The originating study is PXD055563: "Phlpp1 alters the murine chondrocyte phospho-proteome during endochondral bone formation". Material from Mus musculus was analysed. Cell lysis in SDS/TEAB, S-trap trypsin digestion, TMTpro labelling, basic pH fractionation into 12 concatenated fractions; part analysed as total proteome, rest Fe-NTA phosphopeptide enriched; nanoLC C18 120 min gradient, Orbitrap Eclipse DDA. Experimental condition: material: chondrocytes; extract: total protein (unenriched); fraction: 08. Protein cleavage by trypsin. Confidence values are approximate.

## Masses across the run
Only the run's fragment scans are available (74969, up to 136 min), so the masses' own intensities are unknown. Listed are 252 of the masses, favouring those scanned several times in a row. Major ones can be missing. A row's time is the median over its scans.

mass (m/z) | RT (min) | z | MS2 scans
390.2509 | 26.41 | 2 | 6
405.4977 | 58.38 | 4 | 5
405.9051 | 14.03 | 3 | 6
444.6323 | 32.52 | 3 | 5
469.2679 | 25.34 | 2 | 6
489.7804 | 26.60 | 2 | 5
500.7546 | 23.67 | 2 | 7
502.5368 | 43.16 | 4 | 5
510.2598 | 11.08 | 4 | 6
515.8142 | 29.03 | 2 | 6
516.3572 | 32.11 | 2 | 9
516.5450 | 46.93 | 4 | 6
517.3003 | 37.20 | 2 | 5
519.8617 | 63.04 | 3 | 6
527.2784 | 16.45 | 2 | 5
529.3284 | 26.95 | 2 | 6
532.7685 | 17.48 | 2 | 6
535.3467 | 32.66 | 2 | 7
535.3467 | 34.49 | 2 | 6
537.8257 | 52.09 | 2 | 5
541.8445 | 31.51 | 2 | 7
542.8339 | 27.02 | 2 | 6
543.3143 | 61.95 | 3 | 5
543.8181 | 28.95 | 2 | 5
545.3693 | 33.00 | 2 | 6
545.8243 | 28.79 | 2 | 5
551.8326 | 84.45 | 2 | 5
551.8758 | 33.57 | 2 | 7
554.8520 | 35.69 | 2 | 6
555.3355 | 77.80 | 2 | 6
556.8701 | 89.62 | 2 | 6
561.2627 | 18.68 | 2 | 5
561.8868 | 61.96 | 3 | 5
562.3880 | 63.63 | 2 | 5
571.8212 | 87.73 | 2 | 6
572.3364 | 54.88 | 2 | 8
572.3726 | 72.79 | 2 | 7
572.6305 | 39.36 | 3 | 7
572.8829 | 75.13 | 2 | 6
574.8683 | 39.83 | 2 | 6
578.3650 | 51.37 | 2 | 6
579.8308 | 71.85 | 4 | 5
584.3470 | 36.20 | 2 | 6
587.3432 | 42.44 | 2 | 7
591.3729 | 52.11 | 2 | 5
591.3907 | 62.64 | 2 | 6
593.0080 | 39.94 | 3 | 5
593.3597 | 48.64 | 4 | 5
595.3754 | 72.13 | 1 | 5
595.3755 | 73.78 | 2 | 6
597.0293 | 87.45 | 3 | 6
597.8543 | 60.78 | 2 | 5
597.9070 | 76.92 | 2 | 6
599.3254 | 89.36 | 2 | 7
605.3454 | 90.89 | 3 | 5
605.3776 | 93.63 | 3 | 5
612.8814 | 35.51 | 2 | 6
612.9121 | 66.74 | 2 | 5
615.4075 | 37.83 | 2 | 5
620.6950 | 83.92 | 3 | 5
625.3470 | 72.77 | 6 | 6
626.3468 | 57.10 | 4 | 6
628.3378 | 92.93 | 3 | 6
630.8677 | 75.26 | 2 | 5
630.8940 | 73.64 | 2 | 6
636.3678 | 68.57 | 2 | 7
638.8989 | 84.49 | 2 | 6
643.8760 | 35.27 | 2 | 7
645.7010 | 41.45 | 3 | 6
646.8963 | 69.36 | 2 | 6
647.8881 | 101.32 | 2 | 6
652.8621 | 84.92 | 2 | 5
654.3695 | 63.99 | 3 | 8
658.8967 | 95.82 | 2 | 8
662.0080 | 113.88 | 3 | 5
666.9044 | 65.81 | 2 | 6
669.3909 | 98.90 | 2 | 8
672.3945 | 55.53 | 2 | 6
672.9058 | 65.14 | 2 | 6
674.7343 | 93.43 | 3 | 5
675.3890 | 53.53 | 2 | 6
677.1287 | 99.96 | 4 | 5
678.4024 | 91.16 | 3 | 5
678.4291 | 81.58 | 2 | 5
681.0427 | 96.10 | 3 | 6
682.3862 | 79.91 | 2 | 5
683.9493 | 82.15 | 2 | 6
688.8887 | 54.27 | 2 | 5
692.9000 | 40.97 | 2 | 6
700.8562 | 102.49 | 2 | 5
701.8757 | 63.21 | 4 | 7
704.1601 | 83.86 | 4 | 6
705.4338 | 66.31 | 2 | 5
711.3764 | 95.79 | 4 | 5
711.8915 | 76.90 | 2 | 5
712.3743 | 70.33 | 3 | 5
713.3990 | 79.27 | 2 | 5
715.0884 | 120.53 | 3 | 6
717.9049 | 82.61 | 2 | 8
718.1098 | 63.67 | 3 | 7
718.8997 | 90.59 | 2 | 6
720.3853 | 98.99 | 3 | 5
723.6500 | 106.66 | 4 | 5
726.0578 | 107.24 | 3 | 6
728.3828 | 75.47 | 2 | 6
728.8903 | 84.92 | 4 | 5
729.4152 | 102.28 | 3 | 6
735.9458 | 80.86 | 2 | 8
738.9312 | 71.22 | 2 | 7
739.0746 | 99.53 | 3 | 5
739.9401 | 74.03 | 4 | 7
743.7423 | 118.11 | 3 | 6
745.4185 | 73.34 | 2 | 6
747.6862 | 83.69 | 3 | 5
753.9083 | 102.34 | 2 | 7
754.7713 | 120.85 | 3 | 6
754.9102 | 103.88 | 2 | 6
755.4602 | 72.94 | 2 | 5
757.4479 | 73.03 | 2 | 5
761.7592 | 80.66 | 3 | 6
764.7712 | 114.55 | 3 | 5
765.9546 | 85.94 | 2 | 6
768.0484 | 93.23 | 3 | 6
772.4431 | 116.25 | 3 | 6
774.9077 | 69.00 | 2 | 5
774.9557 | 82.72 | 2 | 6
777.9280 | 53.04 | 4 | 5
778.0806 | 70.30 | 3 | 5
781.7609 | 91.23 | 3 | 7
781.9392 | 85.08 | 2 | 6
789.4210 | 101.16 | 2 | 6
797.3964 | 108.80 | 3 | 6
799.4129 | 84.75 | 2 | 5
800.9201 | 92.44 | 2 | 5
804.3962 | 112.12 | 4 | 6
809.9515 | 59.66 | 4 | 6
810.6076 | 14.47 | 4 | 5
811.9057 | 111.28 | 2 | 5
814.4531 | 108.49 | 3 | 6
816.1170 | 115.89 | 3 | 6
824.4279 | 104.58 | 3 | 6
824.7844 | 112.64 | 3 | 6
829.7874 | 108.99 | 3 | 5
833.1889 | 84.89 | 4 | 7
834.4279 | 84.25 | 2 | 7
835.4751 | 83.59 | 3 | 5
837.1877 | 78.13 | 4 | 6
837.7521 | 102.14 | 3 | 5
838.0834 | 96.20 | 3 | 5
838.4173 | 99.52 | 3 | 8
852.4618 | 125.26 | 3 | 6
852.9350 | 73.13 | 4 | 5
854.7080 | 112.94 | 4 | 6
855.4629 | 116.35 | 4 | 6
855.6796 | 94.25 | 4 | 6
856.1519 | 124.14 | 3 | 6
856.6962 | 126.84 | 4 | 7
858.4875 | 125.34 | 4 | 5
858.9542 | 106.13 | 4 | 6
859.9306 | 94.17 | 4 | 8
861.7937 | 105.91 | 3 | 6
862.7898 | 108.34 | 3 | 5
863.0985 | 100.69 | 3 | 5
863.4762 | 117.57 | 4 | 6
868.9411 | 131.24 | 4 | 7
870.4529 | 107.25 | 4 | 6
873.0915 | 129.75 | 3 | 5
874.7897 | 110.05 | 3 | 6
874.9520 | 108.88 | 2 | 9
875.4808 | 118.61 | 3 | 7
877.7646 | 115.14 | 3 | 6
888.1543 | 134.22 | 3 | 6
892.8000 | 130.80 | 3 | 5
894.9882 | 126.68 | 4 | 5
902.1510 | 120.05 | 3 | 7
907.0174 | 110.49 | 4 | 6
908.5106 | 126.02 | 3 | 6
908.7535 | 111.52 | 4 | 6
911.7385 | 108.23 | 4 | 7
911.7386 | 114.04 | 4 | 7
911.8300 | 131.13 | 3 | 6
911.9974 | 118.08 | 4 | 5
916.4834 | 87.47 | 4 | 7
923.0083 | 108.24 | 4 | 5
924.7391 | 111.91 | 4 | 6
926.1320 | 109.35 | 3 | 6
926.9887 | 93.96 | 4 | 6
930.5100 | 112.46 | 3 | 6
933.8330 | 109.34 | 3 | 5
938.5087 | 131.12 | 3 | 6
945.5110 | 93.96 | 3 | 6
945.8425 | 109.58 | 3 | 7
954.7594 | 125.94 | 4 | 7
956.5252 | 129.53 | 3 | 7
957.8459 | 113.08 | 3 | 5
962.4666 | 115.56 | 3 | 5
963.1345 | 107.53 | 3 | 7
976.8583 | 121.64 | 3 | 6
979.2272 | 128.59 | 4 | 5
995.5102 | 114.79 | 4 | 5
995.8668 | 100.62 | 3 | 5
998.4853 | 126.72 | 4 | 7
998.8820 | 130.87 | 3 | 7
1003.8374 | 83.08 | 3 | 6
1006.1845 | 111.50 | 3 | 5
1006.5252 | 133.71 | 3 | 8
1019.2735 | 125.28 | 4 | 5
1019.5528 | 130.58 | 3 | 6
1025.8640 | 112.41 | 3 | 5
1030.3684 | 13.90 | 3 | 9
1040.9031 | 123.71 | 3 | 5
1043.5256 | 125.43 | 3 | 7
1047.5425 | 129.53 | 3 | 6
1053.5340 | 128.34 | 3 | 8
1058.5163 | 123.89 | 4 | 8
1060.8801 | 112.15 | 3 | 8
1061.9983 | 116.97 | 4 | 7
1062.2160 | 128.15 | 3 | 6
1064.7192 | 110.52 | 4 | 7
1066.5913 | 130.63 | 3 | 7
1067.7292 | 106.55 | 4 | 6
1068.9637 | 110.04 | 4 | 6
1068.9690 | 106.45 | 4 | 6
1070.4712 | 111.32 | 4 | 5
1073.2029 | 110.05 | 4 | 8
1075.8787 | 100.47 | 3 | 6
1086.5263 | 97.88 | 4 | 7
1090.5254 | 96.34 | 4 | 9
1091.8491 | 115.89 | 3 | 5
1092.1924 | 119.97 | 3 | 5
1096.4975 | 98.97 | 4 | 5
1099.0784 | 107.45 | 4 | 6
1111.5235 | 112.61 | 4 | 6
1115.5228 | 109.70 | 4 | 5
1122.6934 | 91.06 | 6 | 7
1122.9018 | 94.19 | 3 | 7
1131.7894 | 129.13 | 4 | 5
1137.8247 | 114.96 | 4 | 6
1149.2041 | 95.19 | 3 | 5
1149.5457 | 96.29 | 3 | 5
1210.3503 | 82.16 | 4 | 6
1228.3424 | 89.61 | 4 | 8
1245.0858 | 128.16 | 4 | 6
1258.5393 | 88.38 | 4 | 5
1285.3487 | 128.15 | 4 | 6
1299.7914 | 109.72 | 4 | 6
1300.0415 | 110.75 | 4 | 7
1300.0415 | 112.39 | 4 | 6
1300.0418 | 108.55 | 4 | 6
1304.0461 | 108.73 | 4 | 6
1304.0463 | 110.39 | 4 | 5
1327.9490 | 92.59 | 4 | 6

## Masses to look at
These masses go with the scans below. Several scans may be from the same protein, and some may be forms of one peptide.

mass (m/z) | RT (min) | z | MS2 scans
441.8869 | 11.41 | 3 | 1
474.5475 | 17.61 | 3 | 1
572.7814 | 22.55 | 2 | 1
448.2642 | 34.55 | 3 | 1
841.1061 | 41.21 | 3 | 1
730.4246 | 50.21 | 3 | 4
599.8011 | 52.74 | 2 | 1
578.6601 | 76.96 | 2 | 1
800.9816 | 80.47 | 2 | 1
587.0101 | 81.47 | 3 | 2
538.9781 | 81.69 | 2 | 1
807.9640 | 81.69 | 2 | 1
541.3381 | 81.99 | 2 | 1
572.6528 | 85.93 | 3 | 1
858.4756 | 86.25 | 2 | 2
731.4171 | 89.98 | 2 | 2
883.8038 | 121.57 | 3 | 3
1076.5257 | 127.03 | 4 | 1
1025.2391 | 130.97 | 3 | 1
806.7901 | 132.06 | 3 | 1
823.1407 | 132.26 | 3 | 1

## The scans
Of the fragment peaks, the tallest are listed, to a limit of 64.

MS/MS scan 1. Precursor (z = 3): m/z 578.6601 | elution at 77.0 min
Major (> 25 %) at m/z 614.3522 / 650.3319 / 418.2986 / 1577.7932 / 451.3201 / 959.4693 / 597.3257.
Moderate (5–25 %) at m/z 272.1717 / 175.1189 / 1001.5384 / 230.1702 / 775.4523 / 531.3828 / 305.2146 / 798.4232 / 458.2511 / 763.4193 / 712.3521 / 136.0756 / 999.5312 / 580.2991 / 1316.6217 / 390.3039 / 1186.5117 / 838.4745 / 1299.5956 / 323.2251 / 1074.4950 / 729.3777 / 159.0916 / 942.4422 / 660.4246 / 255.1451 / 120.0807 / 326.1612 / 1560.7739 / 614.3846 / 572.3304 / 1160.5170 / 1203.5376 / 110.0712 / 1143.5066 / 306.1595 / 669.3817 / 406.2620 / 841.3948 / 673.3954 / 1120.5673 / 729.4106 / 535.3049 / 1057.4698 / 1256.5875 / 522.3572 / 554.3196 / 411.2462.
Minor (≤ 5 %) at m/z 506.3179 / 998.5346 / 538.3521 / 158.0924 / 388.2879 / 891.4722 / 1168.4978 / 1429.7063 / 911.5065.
Matched peaks: {"451.3201": "y1 +K[+304.2071]", "614.3846": "y2 +Y", "729.4106": "y3 +D", "406.2620": "b1 +[+304.2071]-T", "535.3049": "b2 +E", "650.3319": "b3 +D", "763.4193": "b4 +I", "891.4722": "b5 +Q", "136.0756": "imm(Y)", "305.2146": "tag ion"}
Likeliest peptide: [+304.2071]-TEDIQLDYK[+304.2071] via the M+1 peak
Reliability: 0.99
Also possible: none
From: Matrix remodeling-associated protein 8 (Mxra8, Q9DBV4)

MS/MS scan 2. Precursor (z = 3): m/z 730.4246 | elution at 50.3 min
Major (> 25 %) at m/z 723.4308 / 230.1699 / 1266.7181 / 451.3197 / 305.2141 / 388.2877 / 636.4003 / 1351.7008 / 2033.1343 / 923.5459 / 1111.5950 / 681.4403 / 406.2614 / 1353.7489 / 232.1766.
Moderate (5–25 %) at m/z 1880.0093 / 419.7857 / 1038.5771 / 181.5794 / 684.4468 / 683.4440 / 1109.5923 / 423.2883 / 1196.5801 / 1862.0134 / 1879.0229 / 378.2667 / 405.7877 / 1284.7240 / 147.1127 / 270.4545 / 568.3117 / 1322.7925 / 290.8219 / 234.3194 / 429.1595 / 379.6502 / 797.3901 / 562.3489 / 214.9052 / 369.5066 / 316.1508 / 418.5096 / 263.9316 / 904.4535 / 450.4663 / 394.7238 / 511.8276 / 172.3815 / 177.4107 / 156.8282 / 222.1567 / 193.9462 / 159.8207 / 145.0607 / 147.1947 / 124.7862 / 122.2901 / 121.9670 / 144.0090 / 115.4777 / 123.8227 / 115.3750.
Matched peaks: {"451.3197": "y1 +K[+304.2071]", "636.4003": "y3 +GQ", "723.4308": "y4 +S", "923.5459": "y6 +SL", "1038.5771": "y7 +D", "1351.7008": "y10 +PSE", "406.2614": "b1 +[+304.2071]-T", "419.7857": "b2^2 +K[+304.2071]", "511.8276": "b4^2 +PS", "1266.7181": "b6 +ED", "1353.7489": "b7 +S", "562.3489": "y2-NH3", "378.2667": "a1", "316.1508": "internal DSL", "429.1595": "internal PSED", "305.2141": "tag ion"}
Likeliest peptide: [+304.2071]-TK[+304.2071]PSEDSLSGQK[+304.2071]
Reliability: 0.99
Also possible: none
From: FMR1 autosomal homolog 2 (Fxr2, A0A991EKZ2)

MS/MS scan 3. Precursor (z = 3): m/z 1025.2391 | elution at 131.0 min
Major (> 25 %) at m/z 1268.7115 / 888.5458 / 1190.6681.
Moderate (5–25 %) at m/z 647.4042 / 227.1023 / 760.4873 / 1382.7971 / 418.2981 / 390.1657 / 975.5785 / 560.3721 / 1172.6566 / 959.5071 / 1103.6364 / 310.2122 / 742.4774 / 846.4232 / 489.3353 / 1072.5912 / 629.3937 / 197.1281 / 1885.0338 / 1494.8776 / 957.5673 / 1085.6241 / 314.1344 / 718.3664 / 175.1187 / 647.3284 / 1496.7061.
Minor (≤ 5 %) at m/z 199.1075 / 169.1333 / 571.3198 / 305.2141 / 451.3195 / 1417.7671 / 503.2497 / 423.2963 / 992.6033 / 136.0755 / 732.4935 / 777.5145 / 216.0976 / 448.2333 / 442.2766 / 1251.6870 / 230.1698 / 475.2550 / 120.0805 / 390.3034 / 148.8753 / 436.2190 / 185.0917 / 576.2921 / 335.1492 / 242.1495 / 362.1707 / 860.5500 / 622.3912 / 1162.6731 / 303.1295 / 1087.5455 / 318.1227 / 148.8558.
Matched peaks: {"175.1187": "y1 +R", "335.1492": "y2 +C[+57.0215]", "448.2333": "y3 +L", "576.2921": "y4 +Q", "647.3284": "y5 +A", "718.3664": "y6 +A", "846.4232": "y7 +Q", "959.5071": "y8 +I", "1072.5912": "y9 +L", "1268.7115": "y11 +PV", "1494.8776": "y13 +LL", "418.2981": "b1 +[+304.2071]-I", "489.3353": "b2 +A", "560.3721": "b3 +A", "647.4042": "b4 +S", "760.4873": "b5 +L", "888.5458": "b6 +Q", "975.5785": "b7 +S", "1103.6364": "b8 +Q", "1190.6681": "b9 +S", "318.1227": "y2-NH3", "1251.6870": "y11-NH3", "629.3937": "b4-H2O", "742.4774": "b5-H2O", "957.5673": "b7-H2O", "1085.6241": "b8-H2O", "1172.6566": "b9-H2O", "1885.0338": "b15-H2O", "390.3034": "a1", "732.4935": "a5", "860.5500": "a6", "1162.6731": "a9", "169.1333": "internal PV-CO", "185.0917": "internal SP", "197.1281": "internal PV", "199.1075": "internal PE-CO", "216.0976": "internal QS", "227.1023": "internal PE", "242.1495": "internal LQ", "303.1295": "internal SQS", "310.2122": "internal LPV", "314.1344": "internal SPE", "390.1657": "internal PEY", "423.2963": "internal LLPV", "503.2497": "internal PEYL", "622.3912": "internal PVLIQA", "136.0755": "imm(Y)", "305.2141": "tag ion"}
Likeliest peptide: [+304.2071]-IAASLQSQSPEYLLPVLIQAAQLC[+57.0215]R
Reliability: 0.99
Also possible: none
From: Signal recognition particle subunit SRP72 (Srp72, F8VQC1)

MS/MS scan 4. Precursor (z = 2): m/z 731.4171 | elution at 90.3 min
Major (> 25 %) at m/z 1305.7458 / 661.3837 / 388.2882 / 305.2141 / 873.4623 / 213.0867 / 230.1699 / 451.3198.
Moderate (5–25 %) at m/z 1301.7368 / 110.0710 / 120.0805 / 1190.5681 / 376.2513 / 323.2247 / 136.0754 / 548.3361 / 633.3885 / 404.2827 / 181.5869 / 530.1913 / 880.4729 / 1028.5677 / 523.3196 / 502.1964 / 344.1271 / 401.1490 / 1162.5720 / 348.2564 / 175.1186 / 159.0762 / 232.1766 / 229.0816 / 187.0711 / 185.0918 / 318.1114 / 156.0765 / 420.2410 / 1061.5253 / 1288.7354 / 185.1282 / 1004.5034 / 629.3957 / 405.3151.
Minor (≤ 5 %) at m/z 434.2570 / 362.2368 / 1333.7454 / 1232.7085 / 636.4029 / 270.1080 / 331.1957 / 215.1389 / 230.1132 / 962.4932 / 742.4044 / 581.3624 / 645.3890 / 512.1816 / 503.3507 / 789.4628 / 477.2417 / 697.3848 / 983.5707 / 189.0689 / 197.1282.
Matched peaks: {"451.3198": "y1 +K[+304.2071]", "697.3848": "y3 +DM", "376.2513": "b1 +[+304.2071]-A", "523.3196": "b2 +F", "636.4029": "b3 +L", "880.4729": "b5 +ED", "348.2564": "a1", "120.0805": "imm(F)", "305.2141": "tag ion"}
Likeliest peptide: [+304.2071]-AFLEDMK[+304.2071]
Reliability: 0.90
Also possible: none
From: THUMP domain-containing protein 1 (Thumpd1, Q99J36)

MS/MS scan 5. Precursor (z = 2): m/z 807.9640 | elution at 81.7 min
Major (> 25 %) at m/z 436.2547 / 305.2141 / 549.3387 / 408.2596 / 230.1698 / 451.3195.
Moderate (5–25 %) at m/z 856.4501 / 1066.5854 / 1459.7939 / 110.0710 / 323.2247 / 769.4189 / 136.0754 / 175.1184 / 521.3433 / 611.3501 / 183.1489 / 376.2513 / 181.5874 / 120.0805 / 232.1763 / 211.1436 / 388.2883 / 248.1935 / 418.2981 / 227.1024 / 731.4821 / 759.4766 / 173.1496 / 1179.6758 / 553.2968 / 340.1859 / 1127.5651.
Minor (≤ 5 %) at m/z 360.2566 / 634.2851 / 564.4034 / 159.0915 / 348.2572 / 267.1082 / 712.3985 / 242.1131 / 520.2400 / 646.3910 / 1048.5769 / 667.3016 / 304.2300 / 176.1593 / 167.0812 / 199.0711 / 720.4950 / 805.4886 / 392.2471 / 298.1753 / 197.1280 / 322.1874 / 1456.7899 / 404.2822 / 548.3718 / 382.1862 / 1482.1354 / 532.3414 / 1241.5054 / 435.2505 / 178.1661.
Matched peaks: {"451.3195": "y1 +K[+304.2071]", "611.3501": "y2 +C[+57.0215]", "712.3985": "y3 +T", "769.4189": "y4 +G", "856.4501": "y5 +S", "1066.5854": "y7 +PI", "1179.6758": "y8 +L", "436.2547": "b1 +[+304.2071]-M", "549.3387": "b2 +L", "646.3910": "b3 +P", "759.4766": "b4 +I", "1048.5769": "y7-H2O", "408.2596": "a1", "521.3433": "a2", "731.4821": "a4", "183.1489": "internal LP-CO", "211.1436": "internal LP", "298.1753": "internal PIS", "305.2141": "tag ion"}
Likeliest peptide: [+304.2071]-MLPISGTC[+57.0215]K[+304.2071]
Reliability: 0.99
Also possible: none
From: THUMP domain-containing protein 1 (Thumpd1, Q99J36)

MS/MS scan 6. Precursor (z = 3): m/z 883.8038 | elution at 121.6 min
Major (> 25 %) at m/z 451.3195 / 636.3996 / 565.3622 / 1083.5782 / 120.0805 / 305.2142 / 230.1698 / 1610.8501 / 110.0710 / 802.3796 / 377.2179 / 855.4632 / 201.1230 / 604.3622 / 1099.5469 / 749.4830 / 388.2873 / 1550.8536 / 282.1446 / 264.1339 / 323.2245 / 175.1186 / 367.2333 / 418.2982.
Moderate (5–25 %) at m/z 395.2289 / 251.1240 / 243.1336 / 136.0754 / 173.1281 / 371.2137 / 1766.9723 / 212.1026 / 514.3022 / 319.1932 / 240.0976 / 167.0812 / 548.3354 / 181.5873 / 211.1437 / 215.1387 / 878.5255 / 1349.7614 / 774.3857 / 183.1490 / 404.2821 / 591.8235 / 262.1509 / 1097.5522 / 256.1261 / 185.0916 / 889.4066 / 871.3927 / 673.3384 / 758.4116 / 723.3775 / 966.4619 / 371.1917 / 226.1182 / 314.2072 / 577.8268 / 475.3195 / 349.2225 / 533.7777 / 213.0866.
Matched peaks: {"451.3195": "y1 +K[+304.2071]", "565.3622": "y2 +N", "636.3996": "y3 +A", "749.4830": "y4 +L", "878.5255": "y5 +E", "1550.8536": "y11", "201.1230": "b2 +SL", "314.2072": "b3 +I", "889.4066": "b8", "1099.5469": "b10 +PL", "548.3354": "y2-NH3", "871.3927": "b8-H2O", "173.1281": "a2", "264.1339": "internal PPS-H2O", "282.1446": "internal PPS", "371.1917": "internal IEQ", "395.2289": "internal LPPS", "673.3384": "internal PPSIFM", "120.0805": "imm(F)", "305.2142": "tag ion"}
Likeliest peptide: SLIEQC[+57.0215]SAPLPPSIFMELANK[+304.2071]
Reliability: 0.90
Also possible: none
From: Farnesyl pyrophosphate synthase (Fdps, Q920E5)

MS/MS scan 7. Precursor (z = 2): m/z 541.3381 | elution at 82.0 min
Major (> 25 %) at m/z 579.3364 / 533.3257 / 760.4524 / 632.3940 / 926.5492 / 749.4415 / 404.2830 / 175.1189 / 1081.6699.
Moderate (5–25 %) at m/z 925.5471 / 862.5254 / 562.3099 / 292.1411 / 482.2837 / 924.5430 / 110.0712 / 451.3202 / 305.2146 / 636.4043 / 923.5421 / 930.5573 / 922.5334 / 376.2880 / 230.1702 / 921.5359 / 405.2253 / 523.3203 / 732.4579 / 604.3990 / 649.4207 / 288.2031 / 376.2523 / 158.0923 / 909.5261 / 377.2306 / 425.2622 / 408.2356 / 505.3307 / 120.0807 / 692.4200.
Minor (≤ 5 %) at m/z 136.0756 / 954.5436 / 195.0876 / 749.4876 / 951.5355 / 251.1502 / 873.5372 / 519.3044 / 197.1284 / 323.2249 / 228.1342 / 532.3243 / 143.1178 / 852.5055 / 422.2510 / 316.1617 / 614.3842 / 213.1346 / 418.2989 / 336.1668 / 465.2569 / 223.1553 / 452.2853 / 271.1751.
Matched peaks: {"175.1189": "y1 +R", "376.2523": "b1 +[+304.2071]-A", "523.3203": "b2 +F", "636.4043": "b3 +L", "749.4876": "b4 +L", "158.0923": "y1-NH3", "316.1617": "y3-NH3", "271.1751": "y5-H2O^2", "1081.6699": "parent", "120.0807": "imm(F)", "305.2146": "tag ion"}
Likeliest peptide: [+304.2071]-AFLLSAR
Reliability: 0.90
Also possible: none
From: F-actin-uncapping protein LRRC16A (Carmil1, Q6EDY6)
Looks chimeric with: [+304.2071]-VEVQIGIPGHLR [z=3] - y2 288.2031, y3 425.2622, y4 482.2837, b2 533.3257, y5 579.3364, b3 632.3940, y6 692.4200, y7 749.4415, b4 760.4524, y8 862.5254, b5 873.5372, b6 930.5573

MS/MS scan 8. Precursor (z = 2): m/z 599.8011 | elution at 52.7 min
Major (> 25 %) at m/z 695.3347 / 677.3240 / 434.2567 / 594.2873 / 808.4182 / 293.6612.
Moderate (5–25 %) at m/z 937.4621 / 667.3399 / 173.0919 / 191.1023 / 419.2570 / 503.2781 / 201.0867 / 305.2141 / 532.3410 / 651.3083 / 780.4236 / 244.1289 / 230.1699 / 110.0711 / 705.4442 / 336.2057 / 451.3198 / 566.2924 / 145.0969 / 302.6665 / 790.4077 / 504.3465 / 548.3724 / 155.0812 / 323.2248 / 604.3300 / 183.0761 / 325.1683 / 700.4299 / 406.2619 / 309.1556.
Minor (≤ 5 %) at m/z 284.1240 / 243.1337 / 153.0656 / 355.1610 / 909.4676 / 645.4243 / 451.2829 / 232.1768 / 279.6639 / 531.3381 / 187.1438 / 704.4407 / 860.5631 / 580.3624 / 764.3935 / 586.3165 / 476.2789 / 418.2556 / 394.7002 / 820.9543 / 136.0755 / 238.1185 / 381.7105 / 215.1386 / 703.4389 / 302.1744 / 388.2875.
Matched peaks: {"191.1023": "y2 +TA", "434.2567": "b1 +[+304.2071]-E", "594.2873": "b2 +C[+57.0215]", "695.3347": "b3 +T", "808.4182": "b4 +I", "937.4621": "b5 +E", "173.0919": "y2-H2O", "244.1289": "y3-H2O", "677.3240": "b3-H2O", "790.4077": "b4-H2O", "406.2619": "a1", "566.2924": "a2", "667.3399": "a3", "780.4236": "a4", "909.4676": "a5", "183.0761": "internal EA-H2O", "187.1438": "internal TI-CO", "201.0867": "internal EA", "215.1386": "internal TI", "243.1337": "internal IE", "305.2141": "tag ion"}
Likeliest peptide: [+304.2071]-EC[+57.0215]TIEATA
Reliability: 0.98
Also possible: none
From: CCHC-type zinc finger nucleic acid binding protein (Cnbp, P53996)

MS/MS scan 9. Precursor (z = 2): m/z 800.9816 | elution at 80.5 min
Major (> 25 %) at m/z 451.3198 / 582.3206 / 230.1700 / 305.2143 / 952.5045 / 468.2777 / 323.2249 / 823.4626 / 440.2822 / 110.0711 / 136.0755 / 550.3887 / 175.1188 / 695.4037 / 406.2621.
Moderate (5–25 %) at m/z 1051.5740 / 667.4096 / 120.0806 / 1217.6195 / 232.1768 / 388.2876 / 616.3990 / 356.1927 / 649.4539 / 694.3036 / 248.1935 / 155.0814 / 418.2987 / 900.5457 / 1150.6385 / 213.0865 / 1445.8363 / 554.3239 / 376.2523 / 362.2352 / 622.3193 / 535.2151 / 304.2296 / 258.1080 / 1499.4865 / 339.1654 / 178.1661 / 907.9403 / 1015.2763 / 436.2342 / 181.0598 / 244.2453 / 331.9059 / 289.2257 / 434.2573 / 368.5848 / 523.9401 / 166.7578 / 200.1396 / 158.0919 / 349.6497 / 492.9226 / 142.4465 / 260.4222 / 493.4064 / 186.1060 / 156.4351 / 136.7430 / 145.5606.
Matched peaks: {"451.3198": "y1 +K[+304.2071]", "550.3887": "y2 +V", "649.4539": "y3 +V", "468.2777": "b1 +[+304.2071]-Y", "582.3206": "b2 +N", "695.4037": "b3 +L", "823.4626": "b4 +Q", "952.5045": "b5 +E", "1051.5740": "b6 +V", "1150.6385": "b7 +V", "440.2822": "a1", "554.3239": "a2", "667.4096": "a3", "258.1080": "internal QE", "356.1927": "internal NLQ", "136.0755": "imm(Y)", "305.2143": "tag ion"}
Likeliest peptide: [+304.2071]-YNLQEVVK[+304.2071]
Reliability: 0.99
Also possible: none
From: THUMP domain-containing protein 1 (Thumpd1, Q99J36)

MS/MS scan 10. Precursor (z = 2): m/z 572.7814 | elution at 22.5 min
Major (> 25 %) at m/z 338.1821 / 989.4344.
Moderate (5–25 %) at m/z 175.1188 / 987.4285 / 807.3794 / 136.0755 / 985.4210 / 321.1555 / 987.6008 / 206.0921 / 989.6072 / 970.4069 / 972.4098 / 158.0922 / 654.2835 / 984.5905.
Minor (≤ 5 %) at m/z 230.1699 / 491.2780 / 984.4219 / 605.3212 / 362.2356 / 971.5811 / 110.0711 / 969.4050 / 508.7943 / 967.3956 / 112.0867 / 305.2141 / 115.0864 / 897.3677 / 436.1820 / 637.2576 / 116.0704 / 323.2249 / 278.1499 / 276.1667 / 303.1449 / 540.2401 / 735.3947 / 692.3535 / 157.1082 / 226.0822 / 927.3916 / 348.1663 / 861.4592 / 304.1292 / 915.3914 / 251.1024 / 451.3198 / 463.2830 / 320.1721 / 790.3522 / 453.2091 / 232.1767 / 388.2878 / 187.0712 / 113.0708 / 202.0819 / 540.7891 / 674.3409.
Matched peaks: {"175.1188": "y1 +R", "338.1821": "y2 +Y", "453.2091": "y3 +D", "540.2401": "y4 +S", "654.2835": "y5 +N", "362.2356": "b1 +[+304.2071]-G", "491.2780": "b2 +E", "605.3212": "b3 +N", "692.3535": "b4 +S", "807.3794": "b5 +D", "157.1082": "y1-H2O", "158.0922": "y1-NH3", "320.1721": "y2-H2O", "321.1555": "y2-NH3", "436.1820": "y3-NH3", "637.2576": "y5-NH3", "674.3409": "b4-H2O", "790.3522": "b5-NH3", "463.2830": "a2", "202.0819": "internal NS", "112.0867": "imm(R-NH3)", "136.0755": "imm(Y)", "305.2141": "tag ion"}
Likeliest peptide: [+304.2071]-GENSDYR
Reliability: 0.99
Also possible: none
From: Palmitoyl thioesterase CPT1C (Cpt1c, Q8BGD5)

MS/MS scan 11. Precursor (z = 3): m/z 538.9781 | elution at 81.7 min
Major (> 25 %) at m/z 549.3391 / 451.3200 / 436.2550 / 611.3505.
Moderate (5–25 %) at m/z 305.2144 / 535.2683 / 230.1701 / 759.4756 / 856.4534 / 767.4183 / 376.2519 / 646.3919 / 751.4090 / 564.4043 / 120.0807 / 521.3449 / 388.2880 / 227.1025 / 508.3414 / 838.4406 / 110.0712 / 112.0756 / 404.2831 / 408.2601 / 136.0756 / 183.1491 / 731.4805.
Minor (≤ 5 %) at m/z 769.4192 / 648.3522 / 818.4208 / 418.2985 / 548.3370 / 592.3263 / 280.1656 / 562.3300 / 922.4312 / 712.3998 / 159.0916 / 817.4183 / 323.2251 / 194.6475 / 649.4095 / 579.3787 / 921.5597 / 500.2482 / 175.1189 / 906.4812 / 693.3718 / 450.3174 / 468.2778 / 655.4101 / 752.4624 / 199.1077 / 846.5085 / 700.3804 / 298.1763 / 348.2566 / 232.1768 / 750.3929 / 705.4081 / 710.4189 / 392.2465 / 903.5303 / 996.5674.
Same neutral mass as scan 5, at another charge and at about the same time. Recurring here: that scan's b2, b3, b4, y1, y2, y3, y4 and y5.
Matched peaks: {"451.3200": "y1 +K[+304.2071]", "611.3505": "y2 +C[+57.0215]", "712.3998": "y3 +T", "769.4192": "y4 +G", "856.4534": "y5 +S", "436.2550": "b1 +[+304.2071]-M", "549.3391": "b2 +L", "646.3919": "b3 +P", "759.4756": "b4 +I", "846.5085": "b5 +S", "903.5303": "b6 +G", "751.4090": "y4-H2O", "838.4406": "y5-H2O", "408.2601": "a1", "521.3449": "a2", "731.4805": "a4", "280.1656": "internal PIS-H2O", "298.1763": "internal PIS", "305.2144": "tag ion"}
Likeliest peptide: [+304.2071]-MLPISGTC[+57.0215]K[+304.2071]
Reliability: 0.99
Also possible: none
From: THUMP domain-containing protein 1 (Thumpd1, Q99J36)

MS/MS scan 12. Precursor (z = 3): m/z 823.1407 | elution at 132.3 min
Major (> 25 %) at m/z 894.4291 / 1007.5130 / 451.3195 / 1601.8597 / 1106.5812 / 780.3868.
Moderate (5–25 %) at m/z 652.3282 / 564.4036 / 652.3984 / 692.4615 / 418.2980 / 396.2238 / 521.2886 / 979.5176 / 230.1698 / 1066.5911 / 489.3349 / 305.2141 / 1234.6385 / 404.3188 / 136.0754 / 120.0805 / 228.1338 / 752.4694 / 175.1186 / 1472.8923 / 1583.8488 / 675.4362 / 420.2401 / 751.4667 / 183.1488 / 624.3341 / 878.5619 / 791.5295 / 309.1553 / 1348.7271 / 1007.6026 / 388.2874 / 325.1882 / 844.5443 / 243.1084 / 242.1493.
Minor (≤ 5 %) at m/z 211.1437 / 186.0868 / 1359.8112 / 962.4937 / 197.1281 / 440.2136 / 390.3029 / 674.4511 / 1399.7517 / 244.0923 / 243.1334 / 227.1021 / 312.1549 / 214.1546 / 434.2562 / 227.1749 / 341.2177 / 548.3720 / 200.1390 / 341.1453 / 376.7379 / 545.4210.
Matched peaks: {"451.3195": "y1 +K[+304.2071]", "564.4036": "y2 +L", "692.4615": "y3 +Q", "791.5295": "y4 +V", "878.5619": "y5 +S", "1007.6026": "y6 +E", "420.2401": "b1 +[+304.2071]-D", "521.2886": "b2 +T", "652.3282": "b3 +M", "780.3868": "b4 +Q", "894.4291": "b5 +N", "1007.5130": "b6 +I", "1106.5812": "b7 +V", "1234.6385": "b8 +Q", "674.4511": "y3-H2O", "675.4362": "y3-NH3", "624.3341": "a3", "979.5176": "a6", "200.1390": "internal NI-CO", "214.1546": "internal QI-CO", "227.1749": "internal IL", "228.1338": "internal NI", "242.1493": "internal QI", "243.1084": "internal QN", "243.1334": "internal LE", "341.2177": "internal IVQ", "305.2141": "tag ion"}
Likeliest peptide: [+304.2071]-DTMQNIVQILESVQLK[+304.2071]
Reliability: 0.99
Also possible: none
From: Myb/SANT-like DNA-binding domain-containing protein 2 (Msantd2, Q6NZR2)

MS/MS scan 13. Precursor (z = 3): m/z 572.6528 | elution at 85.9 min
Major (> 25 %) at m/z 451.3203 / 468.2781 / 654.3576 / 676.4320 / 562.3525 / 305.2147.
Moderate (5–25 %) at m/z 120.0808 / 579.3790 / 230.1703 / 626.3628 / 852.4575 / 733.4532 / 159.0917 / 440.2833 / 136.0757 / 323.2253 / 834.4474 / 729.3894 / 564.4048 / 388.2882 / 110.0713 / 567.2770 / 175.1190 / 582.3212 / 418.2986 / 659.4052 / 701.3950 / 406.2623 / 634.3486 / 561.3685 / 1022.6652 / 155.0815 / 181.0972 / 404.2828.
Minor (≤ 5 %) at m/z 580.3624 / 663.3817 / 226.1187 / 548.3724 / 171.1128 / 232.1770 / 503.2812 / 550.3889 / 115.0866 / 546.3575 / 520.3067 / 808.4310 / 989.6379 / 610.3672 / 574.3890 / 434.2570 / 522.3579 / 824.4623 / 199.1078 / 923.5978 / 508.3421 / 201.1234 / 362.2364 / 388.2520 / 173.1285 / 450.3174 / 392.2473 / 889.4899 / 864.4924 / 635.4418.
Matched peaks: {"451.3203": "y1 +K[+304.2071]", "579.3790": "y2 +Q", "676.4320": "y3 +P", "733.4532": "y4 +G", "864.4924": "y5 +M", "468.2781": "b1 +[+304.2071]-Y", "654.3576": "b2 +W", "852.4575": "b4 +PT", "561.3685": "y2-H2O", "562.3525": "y2-NH3", "659.4052": "y3-NH3", "834.4474": "b4-H2O", "440.2833": "a1", "626.3628": "a2", "824.4623": "a4", "155.0815": "internal GP", "171.1128": "internal PT-CO", "181.0972": "internal PT-H2O", "199.1078": "internal PT", "226.1187": "internal PQ", "136.0757": "imm(Y)", "159.0917": "imm(W)", "305.2147": "tag ion"}
Likeliest peptide: [+304.2071]-YWPTMGPQK[+304.2071]
Reliability: 0.99
Also possible: none
From: Beta-galactosidase (Glb1, P23780)

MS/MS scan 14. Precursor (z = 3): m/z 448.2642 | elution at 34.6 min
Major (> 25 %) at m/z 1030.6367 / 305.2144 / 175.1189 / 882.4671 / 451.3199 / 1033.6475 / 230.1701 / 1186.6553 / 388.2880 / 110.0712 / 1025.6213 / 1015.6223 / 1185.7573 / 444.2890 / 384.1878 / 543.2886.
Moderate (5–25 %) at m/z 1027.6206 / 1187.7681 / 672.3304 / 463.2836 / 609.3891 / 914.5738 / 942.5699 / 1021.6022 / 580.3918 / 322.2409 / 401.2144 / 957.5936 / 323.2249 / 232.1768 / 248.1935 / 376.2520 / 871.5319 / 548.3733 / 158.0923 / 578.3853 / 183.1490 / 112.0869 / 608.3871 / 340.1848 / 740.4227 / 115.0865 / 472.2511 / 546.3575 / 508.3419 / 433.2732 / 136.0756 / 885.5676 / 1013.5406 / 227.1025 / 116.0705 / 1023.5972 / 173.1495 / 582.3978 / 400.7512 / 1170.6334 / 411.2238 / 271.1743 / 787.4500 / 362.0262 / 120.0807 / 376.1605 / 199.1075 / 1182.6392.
Matched peaks: {"175.1189": "y1 +R", "401.2144": "y3 +PE", "472.2511": "y4 +A", "543.2886": "y5 +A", "672.3304": "y6 +E", "882.4671": "y8 +PL", "400.7512": "b4^2", "871.5319": "b5 +A", "942.5699": "b6 +A", "158.0923": "y1-NH3", "384.1878": "y3-NH3", "271.1743": "b2-NH3^2", "1021.6022": "b7-H2O", "914.5738": "a6", "340.1848": "internal PLE", "411.2238": "internal PLEA", "112.0869": "imm(R-NH3)", "305.2144": "tag ion"}
Likeliest peptide: [+304.2071]-RPLEAAPER
Reliability: 0.99
Also possible: none
From: Tumor necrosis factor alpha-induced protein 2 (Tnfaip2, Q61333)

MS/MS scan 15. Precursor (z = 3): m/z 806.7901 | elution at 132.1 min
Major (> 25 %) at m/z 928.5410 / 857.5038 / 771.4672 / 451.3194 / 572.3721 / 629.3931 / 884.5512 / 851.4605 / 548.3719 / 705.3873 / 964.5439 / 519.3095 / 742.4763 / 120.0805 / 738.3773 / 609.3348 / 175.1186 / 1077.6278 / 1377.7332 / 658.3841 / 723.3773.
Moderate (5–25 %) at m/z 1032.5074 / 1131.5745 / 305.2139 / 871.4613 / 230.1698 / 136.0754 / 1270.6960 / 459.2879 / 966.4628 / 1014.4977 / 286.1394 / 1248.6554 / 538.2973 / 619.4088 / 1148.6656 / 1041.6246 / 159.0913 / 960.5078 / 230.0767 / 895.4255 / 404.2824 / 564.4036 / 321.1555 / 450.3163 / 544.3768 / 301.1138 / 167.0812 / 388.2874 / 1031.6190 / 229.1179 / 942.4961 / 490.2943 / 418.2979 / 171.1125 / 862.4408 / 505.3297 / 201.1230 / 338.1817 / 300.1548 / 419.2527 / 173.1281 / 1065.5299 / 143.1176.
Matched peaks: {"175.1186": "y1 +R", "338.1817": "y2 +Y", "538.2973": "y4 +SI", "609.3348": "y5 +A", "738.3773": "y6 +E", "851.4605": "y7 +L", "964.5439": "y8 +L", "1077.6278": "y9 +L", "1148.6656": "y10 +A", "1377.7332": "y12 +ND", "459.2879": "b2 +[+304.2071]-PG", "572.3721": "b3 +I", "629.3931": "b4 +G", "742.4763": "b5 +L", "857.5038": "b6 +D", "928.5410": "b7 +A", "1041.6246": "b8 +I", "1270.6960": "b10 +ND", "321.1555": "y2-NH3", "544.3768": "a3", "143.1176": "internal GI-CO", "171.1125": "internal GI", "173.1281": "internal SI-CO", "201.1230": "internal SI", "229.1179": "internal LD", "230.0767": "internal ND", "286.1394": "internal GLD", "300.1548": "internal LDA", "301.1138": "internal NDA", "136.0754": "imm(Y)", "305.2139": "tag ion"}
Likeliest peptide: [+304.2071]-PGIGLDAINDALLLEASIYR
Reliability: 0.99
Also possible: none
From: Farnesyl pyrophosphate synthase (Fdps, Q920E5)

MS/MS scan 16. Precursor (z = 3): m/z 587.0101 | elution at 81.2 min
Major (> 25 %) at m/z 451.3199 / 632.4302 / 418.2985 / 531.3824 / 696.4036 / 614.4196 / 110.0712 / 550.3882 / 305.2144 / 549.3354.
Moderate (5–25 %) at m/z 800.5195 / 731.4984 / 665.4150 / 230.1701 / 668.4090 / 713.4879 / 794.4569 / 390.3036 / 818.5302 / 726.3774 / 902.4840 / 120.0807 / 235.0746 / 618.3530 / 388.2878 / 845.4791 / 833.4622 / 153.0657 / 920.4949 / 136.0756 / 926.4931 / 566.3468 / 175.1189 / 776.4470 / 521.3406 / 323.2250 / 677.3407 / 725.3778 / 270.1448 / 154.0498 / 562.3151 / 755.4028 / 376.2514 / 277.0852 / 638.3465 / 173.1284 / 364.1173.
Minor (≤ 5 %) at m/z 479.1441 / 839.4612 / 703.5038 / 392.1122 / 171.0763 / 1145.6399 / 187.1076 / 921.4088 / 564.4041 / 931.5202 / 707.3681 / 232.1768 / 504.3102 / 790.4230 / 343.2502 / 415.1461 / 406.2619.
Matched peaks: {"451.3199": "y1 +K[+304.2071]", "550.3882": "y2 +V", "665.4150": "y3 +D", "794.4569": "y4 +E", "418.2985": "b1 +[+304.2071]-I", "531.3824": "b2 +I", "632.4302": "b3 +T", "731.4984": "b4 +V", "818.5302": "b5 +S", "776.4470": "y4-H2O", "614.4196": "b3-H2O", "713.4879": "b4-H2O", "800.5195": "b5-H2O", "1145.6399": "b8-CH4SO", "390.3036": "a1", "703.5038": "a4", "187.1076": "internal VS", "235.0746": "internal SM[+15.9949]", "277.0852": "internal M[+15.9949]E", "364.1173": "internal SM[+15.9949]E", "392.1122": "internal M[+15.9949]ED", "479.1441": "internal SM[+15.9949]ED", "305.2144": "tag ion"}
Likeliest peptide: [+304.2071]-IITVSM[+15.9949]EDVK[+304.2071]
Reliability: 0.99
Also possible: none
From: RNA cytosine C(5)-methyltransferase NSUN2 (Nsun2, Q1HFZ0)

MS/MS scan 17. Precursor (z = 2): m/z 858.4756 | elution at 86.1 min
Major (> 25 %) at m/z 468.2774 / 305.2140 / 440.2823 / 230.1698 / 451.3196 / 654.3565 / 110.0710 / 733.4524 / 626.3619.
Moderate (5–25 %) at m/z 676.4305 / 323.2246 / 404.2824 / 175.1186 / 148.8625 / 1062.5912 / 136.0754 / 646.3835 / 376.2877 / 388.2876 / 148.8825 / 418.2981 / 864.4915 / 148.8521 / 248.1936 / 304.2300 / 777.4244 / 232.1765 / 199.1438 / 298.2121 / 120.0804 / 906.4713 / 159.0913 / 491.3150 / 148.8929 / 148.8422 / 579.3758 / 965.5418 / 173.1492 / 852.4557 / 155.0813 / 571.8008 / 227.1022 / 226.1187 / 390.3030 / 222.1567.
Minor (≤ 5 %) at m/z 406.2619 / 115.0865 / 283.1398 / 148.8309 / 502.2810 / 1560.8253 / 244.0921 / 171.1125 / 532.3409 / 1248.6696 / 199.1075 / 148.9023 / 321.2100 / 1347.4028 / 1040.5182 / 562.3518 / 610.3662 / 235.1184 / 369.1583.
The same neutral mass as scan 13, at another charge and at about the same time. The peaks in common include that scan's b1, b2, b4, y1, y2, y3, y4 and y5.
Matched peaks: {"451.3196": "y1 +K[+304.2071]", "579.3758": "y2 +Q", "676.4305": "y3 +P", "733.4524": "y4 +G", "864.4915": "y5 +M", "965.5418": "y6 +T", "1062.5912": "y7 +P", "1248.6696": "y8 +W", "468.2774": "b1 +[+304.2071]-Y", "654.3565": "b2 +W", "852.4557": "b4 +PT", "1040.5182": "b6 +MG", "562.3518": "y2-NH3", "440.2823": "a1", "626.3619": "a2", "155.0813": "internal GP", "171.1125": "internal PT-CO", "199.1075": "internal PT", "226.1187": "internal PQ", "283.1398": "internal GPQ", "136.0754": "imm(Y)", "159.0913": "imm(W)", "305.2140": "tag ion"}
Likeliest peptide: [+304.2071]-YWPTMGPQK[+304.2071]
Reliability: 0.99
Also possible: none
From: Beta-galactosidase (Glb1, P23780)

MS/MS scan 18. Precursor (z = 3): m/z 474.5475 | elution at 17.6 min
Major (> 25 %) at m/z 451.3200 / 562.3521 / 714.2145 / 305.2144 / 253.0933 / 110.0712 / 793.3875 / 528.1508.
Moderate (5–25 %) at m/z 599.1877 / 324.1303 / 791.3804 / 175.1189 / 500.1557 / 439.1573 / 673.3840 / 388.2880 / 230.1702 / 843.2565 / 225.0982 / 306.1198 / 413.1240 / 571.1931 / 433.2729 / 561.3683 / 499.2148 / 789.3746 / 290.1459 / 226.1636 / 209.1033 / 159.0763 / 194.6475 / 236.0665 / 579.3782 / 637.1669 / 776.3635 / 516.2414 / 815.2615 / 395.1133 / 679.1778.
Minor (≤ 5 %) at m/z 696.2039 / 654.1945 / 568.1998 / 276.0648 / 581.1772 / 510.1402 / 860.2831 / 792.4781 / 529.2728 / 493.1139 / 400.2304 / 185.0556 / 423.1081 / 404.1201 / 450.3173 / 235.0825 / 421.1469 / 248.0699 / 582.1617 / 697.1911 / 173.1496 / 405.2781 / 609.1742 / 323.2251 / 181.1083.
Matched peaks: {"451.3200": "y1 +K[+304.2071]", "226.1636": "y1^2", "579.3782": "y2 +Q", "276.0648": "b2 +DC[+57.0215]", "528.1508": "b4 +DH", "599.1877": "b5 +A", "714.2145": "b6 +D", "843.2565": "b7 +E", "561.3683": "y2-H2O", "562.3521": "y2-NH3", "510.1402": "b4-H2O", "581.1772": "b5-H2O", "696.2039": "b6-H2O", "413.1240": "b7-H2O^2", "248.0699": "a2", "500.1557": "a4", "571.1931": "a5", "815.2615": "a7", "181.1083": "internal HA-CO", "209.1033": "internal HA", "225.0982": "internal DH-CO", "253.0933": "internal DH", "324.1303": "internal DHA", "439.1573": "internal DHAD", "110.0712": "imm(H)", "305.2144": "tag ion"}
Likeliest peptide: DC[+57.0215]DHADEQK[+304.2071]
Reliability: 0.90
Also possible: DC[+57.0215]HDADEQK[+304.2071] (confidence 0.10)
Two adjacent residues could be the other way round.
From: CCHC-type zinc finger nucleic acid binding protein (Cnbp, P53996)

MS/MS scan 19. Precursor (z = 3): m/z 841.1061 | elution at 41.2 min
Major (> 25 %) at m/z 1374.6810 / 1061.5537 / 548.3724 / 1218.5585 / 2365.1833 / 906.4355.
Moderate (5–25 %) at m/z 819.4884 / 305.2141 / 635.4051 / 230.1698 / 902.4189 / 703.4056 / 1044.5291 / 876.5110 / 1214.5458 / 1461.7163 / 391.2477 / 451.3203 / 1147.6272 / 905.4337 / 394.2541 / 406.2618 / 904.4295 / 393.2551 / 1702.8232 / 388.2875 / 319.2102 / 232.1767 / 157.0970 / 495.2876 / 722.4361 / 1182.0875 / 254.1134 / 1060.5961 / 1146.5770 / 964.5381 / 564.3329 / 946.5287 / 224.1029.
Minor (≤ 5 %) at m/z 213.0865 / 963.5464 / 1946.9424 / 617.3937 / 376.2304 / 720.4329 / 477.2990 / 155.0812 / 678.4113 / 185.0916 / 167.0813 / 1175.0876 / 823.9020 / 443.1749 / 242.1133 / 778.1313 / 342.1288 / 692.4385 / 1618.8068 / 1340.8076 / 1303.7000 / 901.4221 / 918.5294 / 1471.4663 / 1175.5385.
Matched peaks: {"451.3203": "y1 +K[+304.2071]", "548.3724": "y2 +P", "635.4051": "y3 +S", "722.4361": "y4 +S", "819.4884": "y5 +P", "876.5110": "y6 +G", "963.5464": "y7 +S", "1060.5961": "y8 +P", "1147.6272": "y9 +S", "406.2618": "b1 +[+304.2071]-T", "477.2990": "b2 +A", "564.3329": "b3 +S", "720.4329": "b4 +R", "946.5287": "b6 +PE", "1061.5537": "b7 +D", "1374.6810": "b10 +TPD", "1461.7163": "b11 +S", "1702.8232": "b14 +PSG", "617.3937": "y3-H2O", "703.4056": "b4-NH3", "1044.5291": "b7-NH3", "692.4385": "a4", "918.5294": "a6", "155.0812": "internal GP", "157.0970": "internal SP-CO", "167.0813": "internal SP-H2O", "185.0916": "internal SP", "213.0865": "internal PD", "224.1029": "internal PSG-H2O", "242.1133": "internal PSG", "342.1288": "internal PED", "443.1749": "internal PEDT", "305.2141": "tag ion"}
Likeliest peptide: [+304.2071]-TASRPEDTPDSPSGPSSPK[+304.2071]
Reliability: 0.99
Also possible: none
From: F-actin-uncapping protein LRRC16A (Carmil1, Q6EDY6)

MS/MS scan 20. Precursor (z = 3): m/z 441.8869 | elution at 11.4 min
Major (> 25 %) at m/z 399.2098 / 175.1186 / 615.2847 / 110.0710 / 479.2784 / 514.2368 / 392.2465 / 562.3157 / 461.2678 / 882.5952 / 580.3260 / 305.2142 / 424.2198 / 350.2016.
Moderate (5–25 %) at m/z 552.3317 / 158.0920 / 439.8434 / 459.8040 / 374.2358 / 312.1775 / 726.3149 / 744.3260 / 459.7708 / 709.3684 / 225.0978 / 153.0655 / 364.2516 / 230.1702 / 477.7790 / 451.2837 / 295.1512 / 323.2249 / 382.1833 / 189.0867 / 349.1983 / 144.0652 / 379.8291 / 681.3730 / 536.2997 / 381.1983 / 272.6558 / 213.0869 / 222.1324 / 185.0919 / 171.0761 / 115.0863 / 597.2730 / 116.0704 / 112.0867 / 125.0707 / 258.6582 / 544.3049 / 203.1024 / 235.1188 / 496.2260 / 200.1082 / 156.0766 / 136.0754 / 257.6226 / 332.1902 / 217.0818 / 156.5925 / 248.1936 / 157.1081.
Matched peaks: {"175.1186": "y1 +R", "312.1775": "y2 +H", "156.5925": "y2^2", "399.2098": "y3 +S", "200.1082": "y3^2", "514.2368": "y4 +D", "257.6226": "y4^2", "615.2847": "y5 +T", "744.3260": "y6 +E", "392.2465": "b1 +[+304.2071]-S", "479.2784": "b2 +S", "580.3260": "b3 +T", "709.3684": "b4 +E", "157.1081": "y1-H2O", "158.0920": "y1-NH3", "295.1512": "y2-NH3", "381.1983": "y3-H2O", "382.1833": "y3-NH3", "496.2260": "y4-H2O", "597.2730": "y5-H2O", "726.3149": "y6-H2O", "461.2678": "b2-H2O", "562.3157": "b3-H2O", "364.2516": "a1", "451.2837": "a2", "552.3317": "a3", "681.3730": "a4", "171.0761": "internal ST-H2O", "189.0867": "internal ST", "217.0818": "internal TD", "225.0978": "internal SH", "110.0710": "imm(H)", "112.0867": "imm(R-NH3)", "305.2142": "tag ion"}
Likeliest peptide: [+304.2071]-SSTETDSHR
Reliability: 0.99
Also possible: none
From: Palmitoyl thioesterase CPT1C (Cpt1c, Q8BGD5)

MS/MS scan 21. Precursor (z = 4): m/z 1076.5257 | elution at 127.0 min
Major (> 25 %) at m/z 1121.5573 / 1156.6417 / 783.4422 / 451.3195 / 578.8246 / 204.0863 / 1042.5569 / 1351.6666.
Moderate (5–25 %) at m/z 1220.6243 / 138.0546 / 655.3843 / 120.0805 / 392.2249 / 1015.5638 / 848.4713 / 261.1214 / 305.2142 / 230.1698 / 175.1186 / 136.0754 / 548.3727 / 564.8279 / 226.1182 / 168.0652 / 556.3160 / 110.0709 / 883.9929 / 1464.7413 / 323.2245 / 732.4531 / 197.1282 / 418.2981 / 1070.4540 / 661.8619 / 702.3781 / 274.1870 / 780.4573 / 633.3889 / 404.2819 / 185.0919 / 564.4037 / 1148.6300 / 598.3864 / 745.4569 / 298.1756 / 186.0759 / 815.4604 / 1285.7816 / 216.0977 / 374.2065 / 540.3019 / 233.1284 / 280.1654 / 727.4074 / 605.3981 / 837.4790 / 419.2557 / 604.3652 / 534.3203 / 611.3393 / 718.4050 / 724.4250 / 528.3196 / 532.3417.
Matched peaks: no assignments
Likeliest peptide: no reliable match

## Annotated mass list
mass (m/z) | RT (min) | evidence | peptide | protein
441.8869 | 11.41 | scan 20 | [+304.2071]-SSTETDSHR | Cpt1c
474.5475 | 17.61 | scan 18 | DC[+57.0215]DHADEQK[+304.2071] | Cnbp
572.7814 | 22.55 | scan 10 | [+304.2071]-GENSDYR | Cpt1c
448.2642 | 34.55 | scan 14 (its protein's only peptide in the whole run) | [+304.2071]-RPLEAAPER | Tnfaip2 (rests on one peptide)
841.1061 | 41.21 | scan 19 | [+304.2071]-TASRPEDTPDSPSGPSSPK[+304.2071] | Carmil1
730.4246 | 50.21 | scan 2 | [+304.2071]-TK[+304.2071]PSEDSLSGQK[+304.2071] | Fxr2
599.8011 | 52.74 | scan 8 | [+304.2071]-EC[+57.0215]TIEATA | Cnbp
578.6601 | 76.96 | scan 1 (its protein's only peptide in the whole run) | [+304.2071]-TEDIQLDYK[+304.2071] via the M+1 peak | Mxra8 (rests on one peptide)
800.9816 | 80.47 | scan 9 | [+304.2071]-YNLQEVVK[+304.2071] | Thumpd1
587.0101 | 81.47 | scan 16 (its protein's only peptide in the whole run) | [+304.2071]-IITVSM[+15.9949]EDVK[+304.2071] | Nsun2 (rests on one peptide)
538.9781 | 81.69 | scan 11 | [+304.2071]-MLPISGTC[+57.0215]K[+304.2071] | Thumpd1
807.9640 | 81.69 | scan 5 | [+304.2071]-MLPISGTC[+57.0215]K[+304.2071] | Thumpd1
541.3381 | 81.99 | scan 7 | [+304.2071]-AFLLSAR | Carmil1
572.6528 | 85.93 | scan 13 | [+304.2071]-YWPTMGPQK[+304.2071] | Glb1
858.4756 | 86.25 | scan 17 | [+304.2071]-YWPTMGPQK[+304.2071] | Glb1
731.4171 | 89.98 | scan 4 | [+304.2071]-AFLEDMK[+304.2071] | Thumpd1
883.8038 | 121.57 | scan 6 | SLIEQC[+57.0215]SAPLPPSIFMELANK[+304.2071] | Fdps
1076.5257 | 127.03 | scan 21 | unlabelled | -
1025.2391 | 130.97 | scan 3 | [+304.2071]-IAASLQSQSPEYLLPVLIQAAQLC[+57.0215]R | Srp72
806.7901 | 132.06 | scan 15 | [+304.2071]-PGIGLDAINDALLLEASIYR | Fdps
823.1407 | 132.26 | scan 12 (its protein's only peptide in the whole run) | [+304.2071]-DTMQNIVQILESVQLK[+304.2071] | Msantd2 (rests on one peptide)

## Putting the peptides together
- Scans 4, 5, 9 and 11: 3 peptides of THUMP domain-containing protein 1 (Thumpd1, Q99J36). These scans cover residues 162-177 and 262-269 of its 350 residues.
- Scans 6 and 15: 2 peptides of Farnesyl pyrophosphate synthase (Fdps, Q920E5). These scans cover residues 122-141 and 327-347 of its 353 residues.
- Scans 7 and 19: 2 peptides of F-actin-uncapping protein LRRC16A (Carmil1, Q6EDY6). These scans cover residues 53-59 and 1279-1297 of its 1374 residues.
- Scans 8 and 18: 2 peptides of CCHC-type zinc finger nucleic acid binding protein (Cnbp, P53996). These scans cover residues 111-119 and 171-178 of its 178 residues.
- Scans 10 and 20: 2 peptides of Palmitoyl thioesterase CPT1C (Cpt1c, Q8BGD5). These scans cover residues 736-744 and 772-778 of its 798 residues.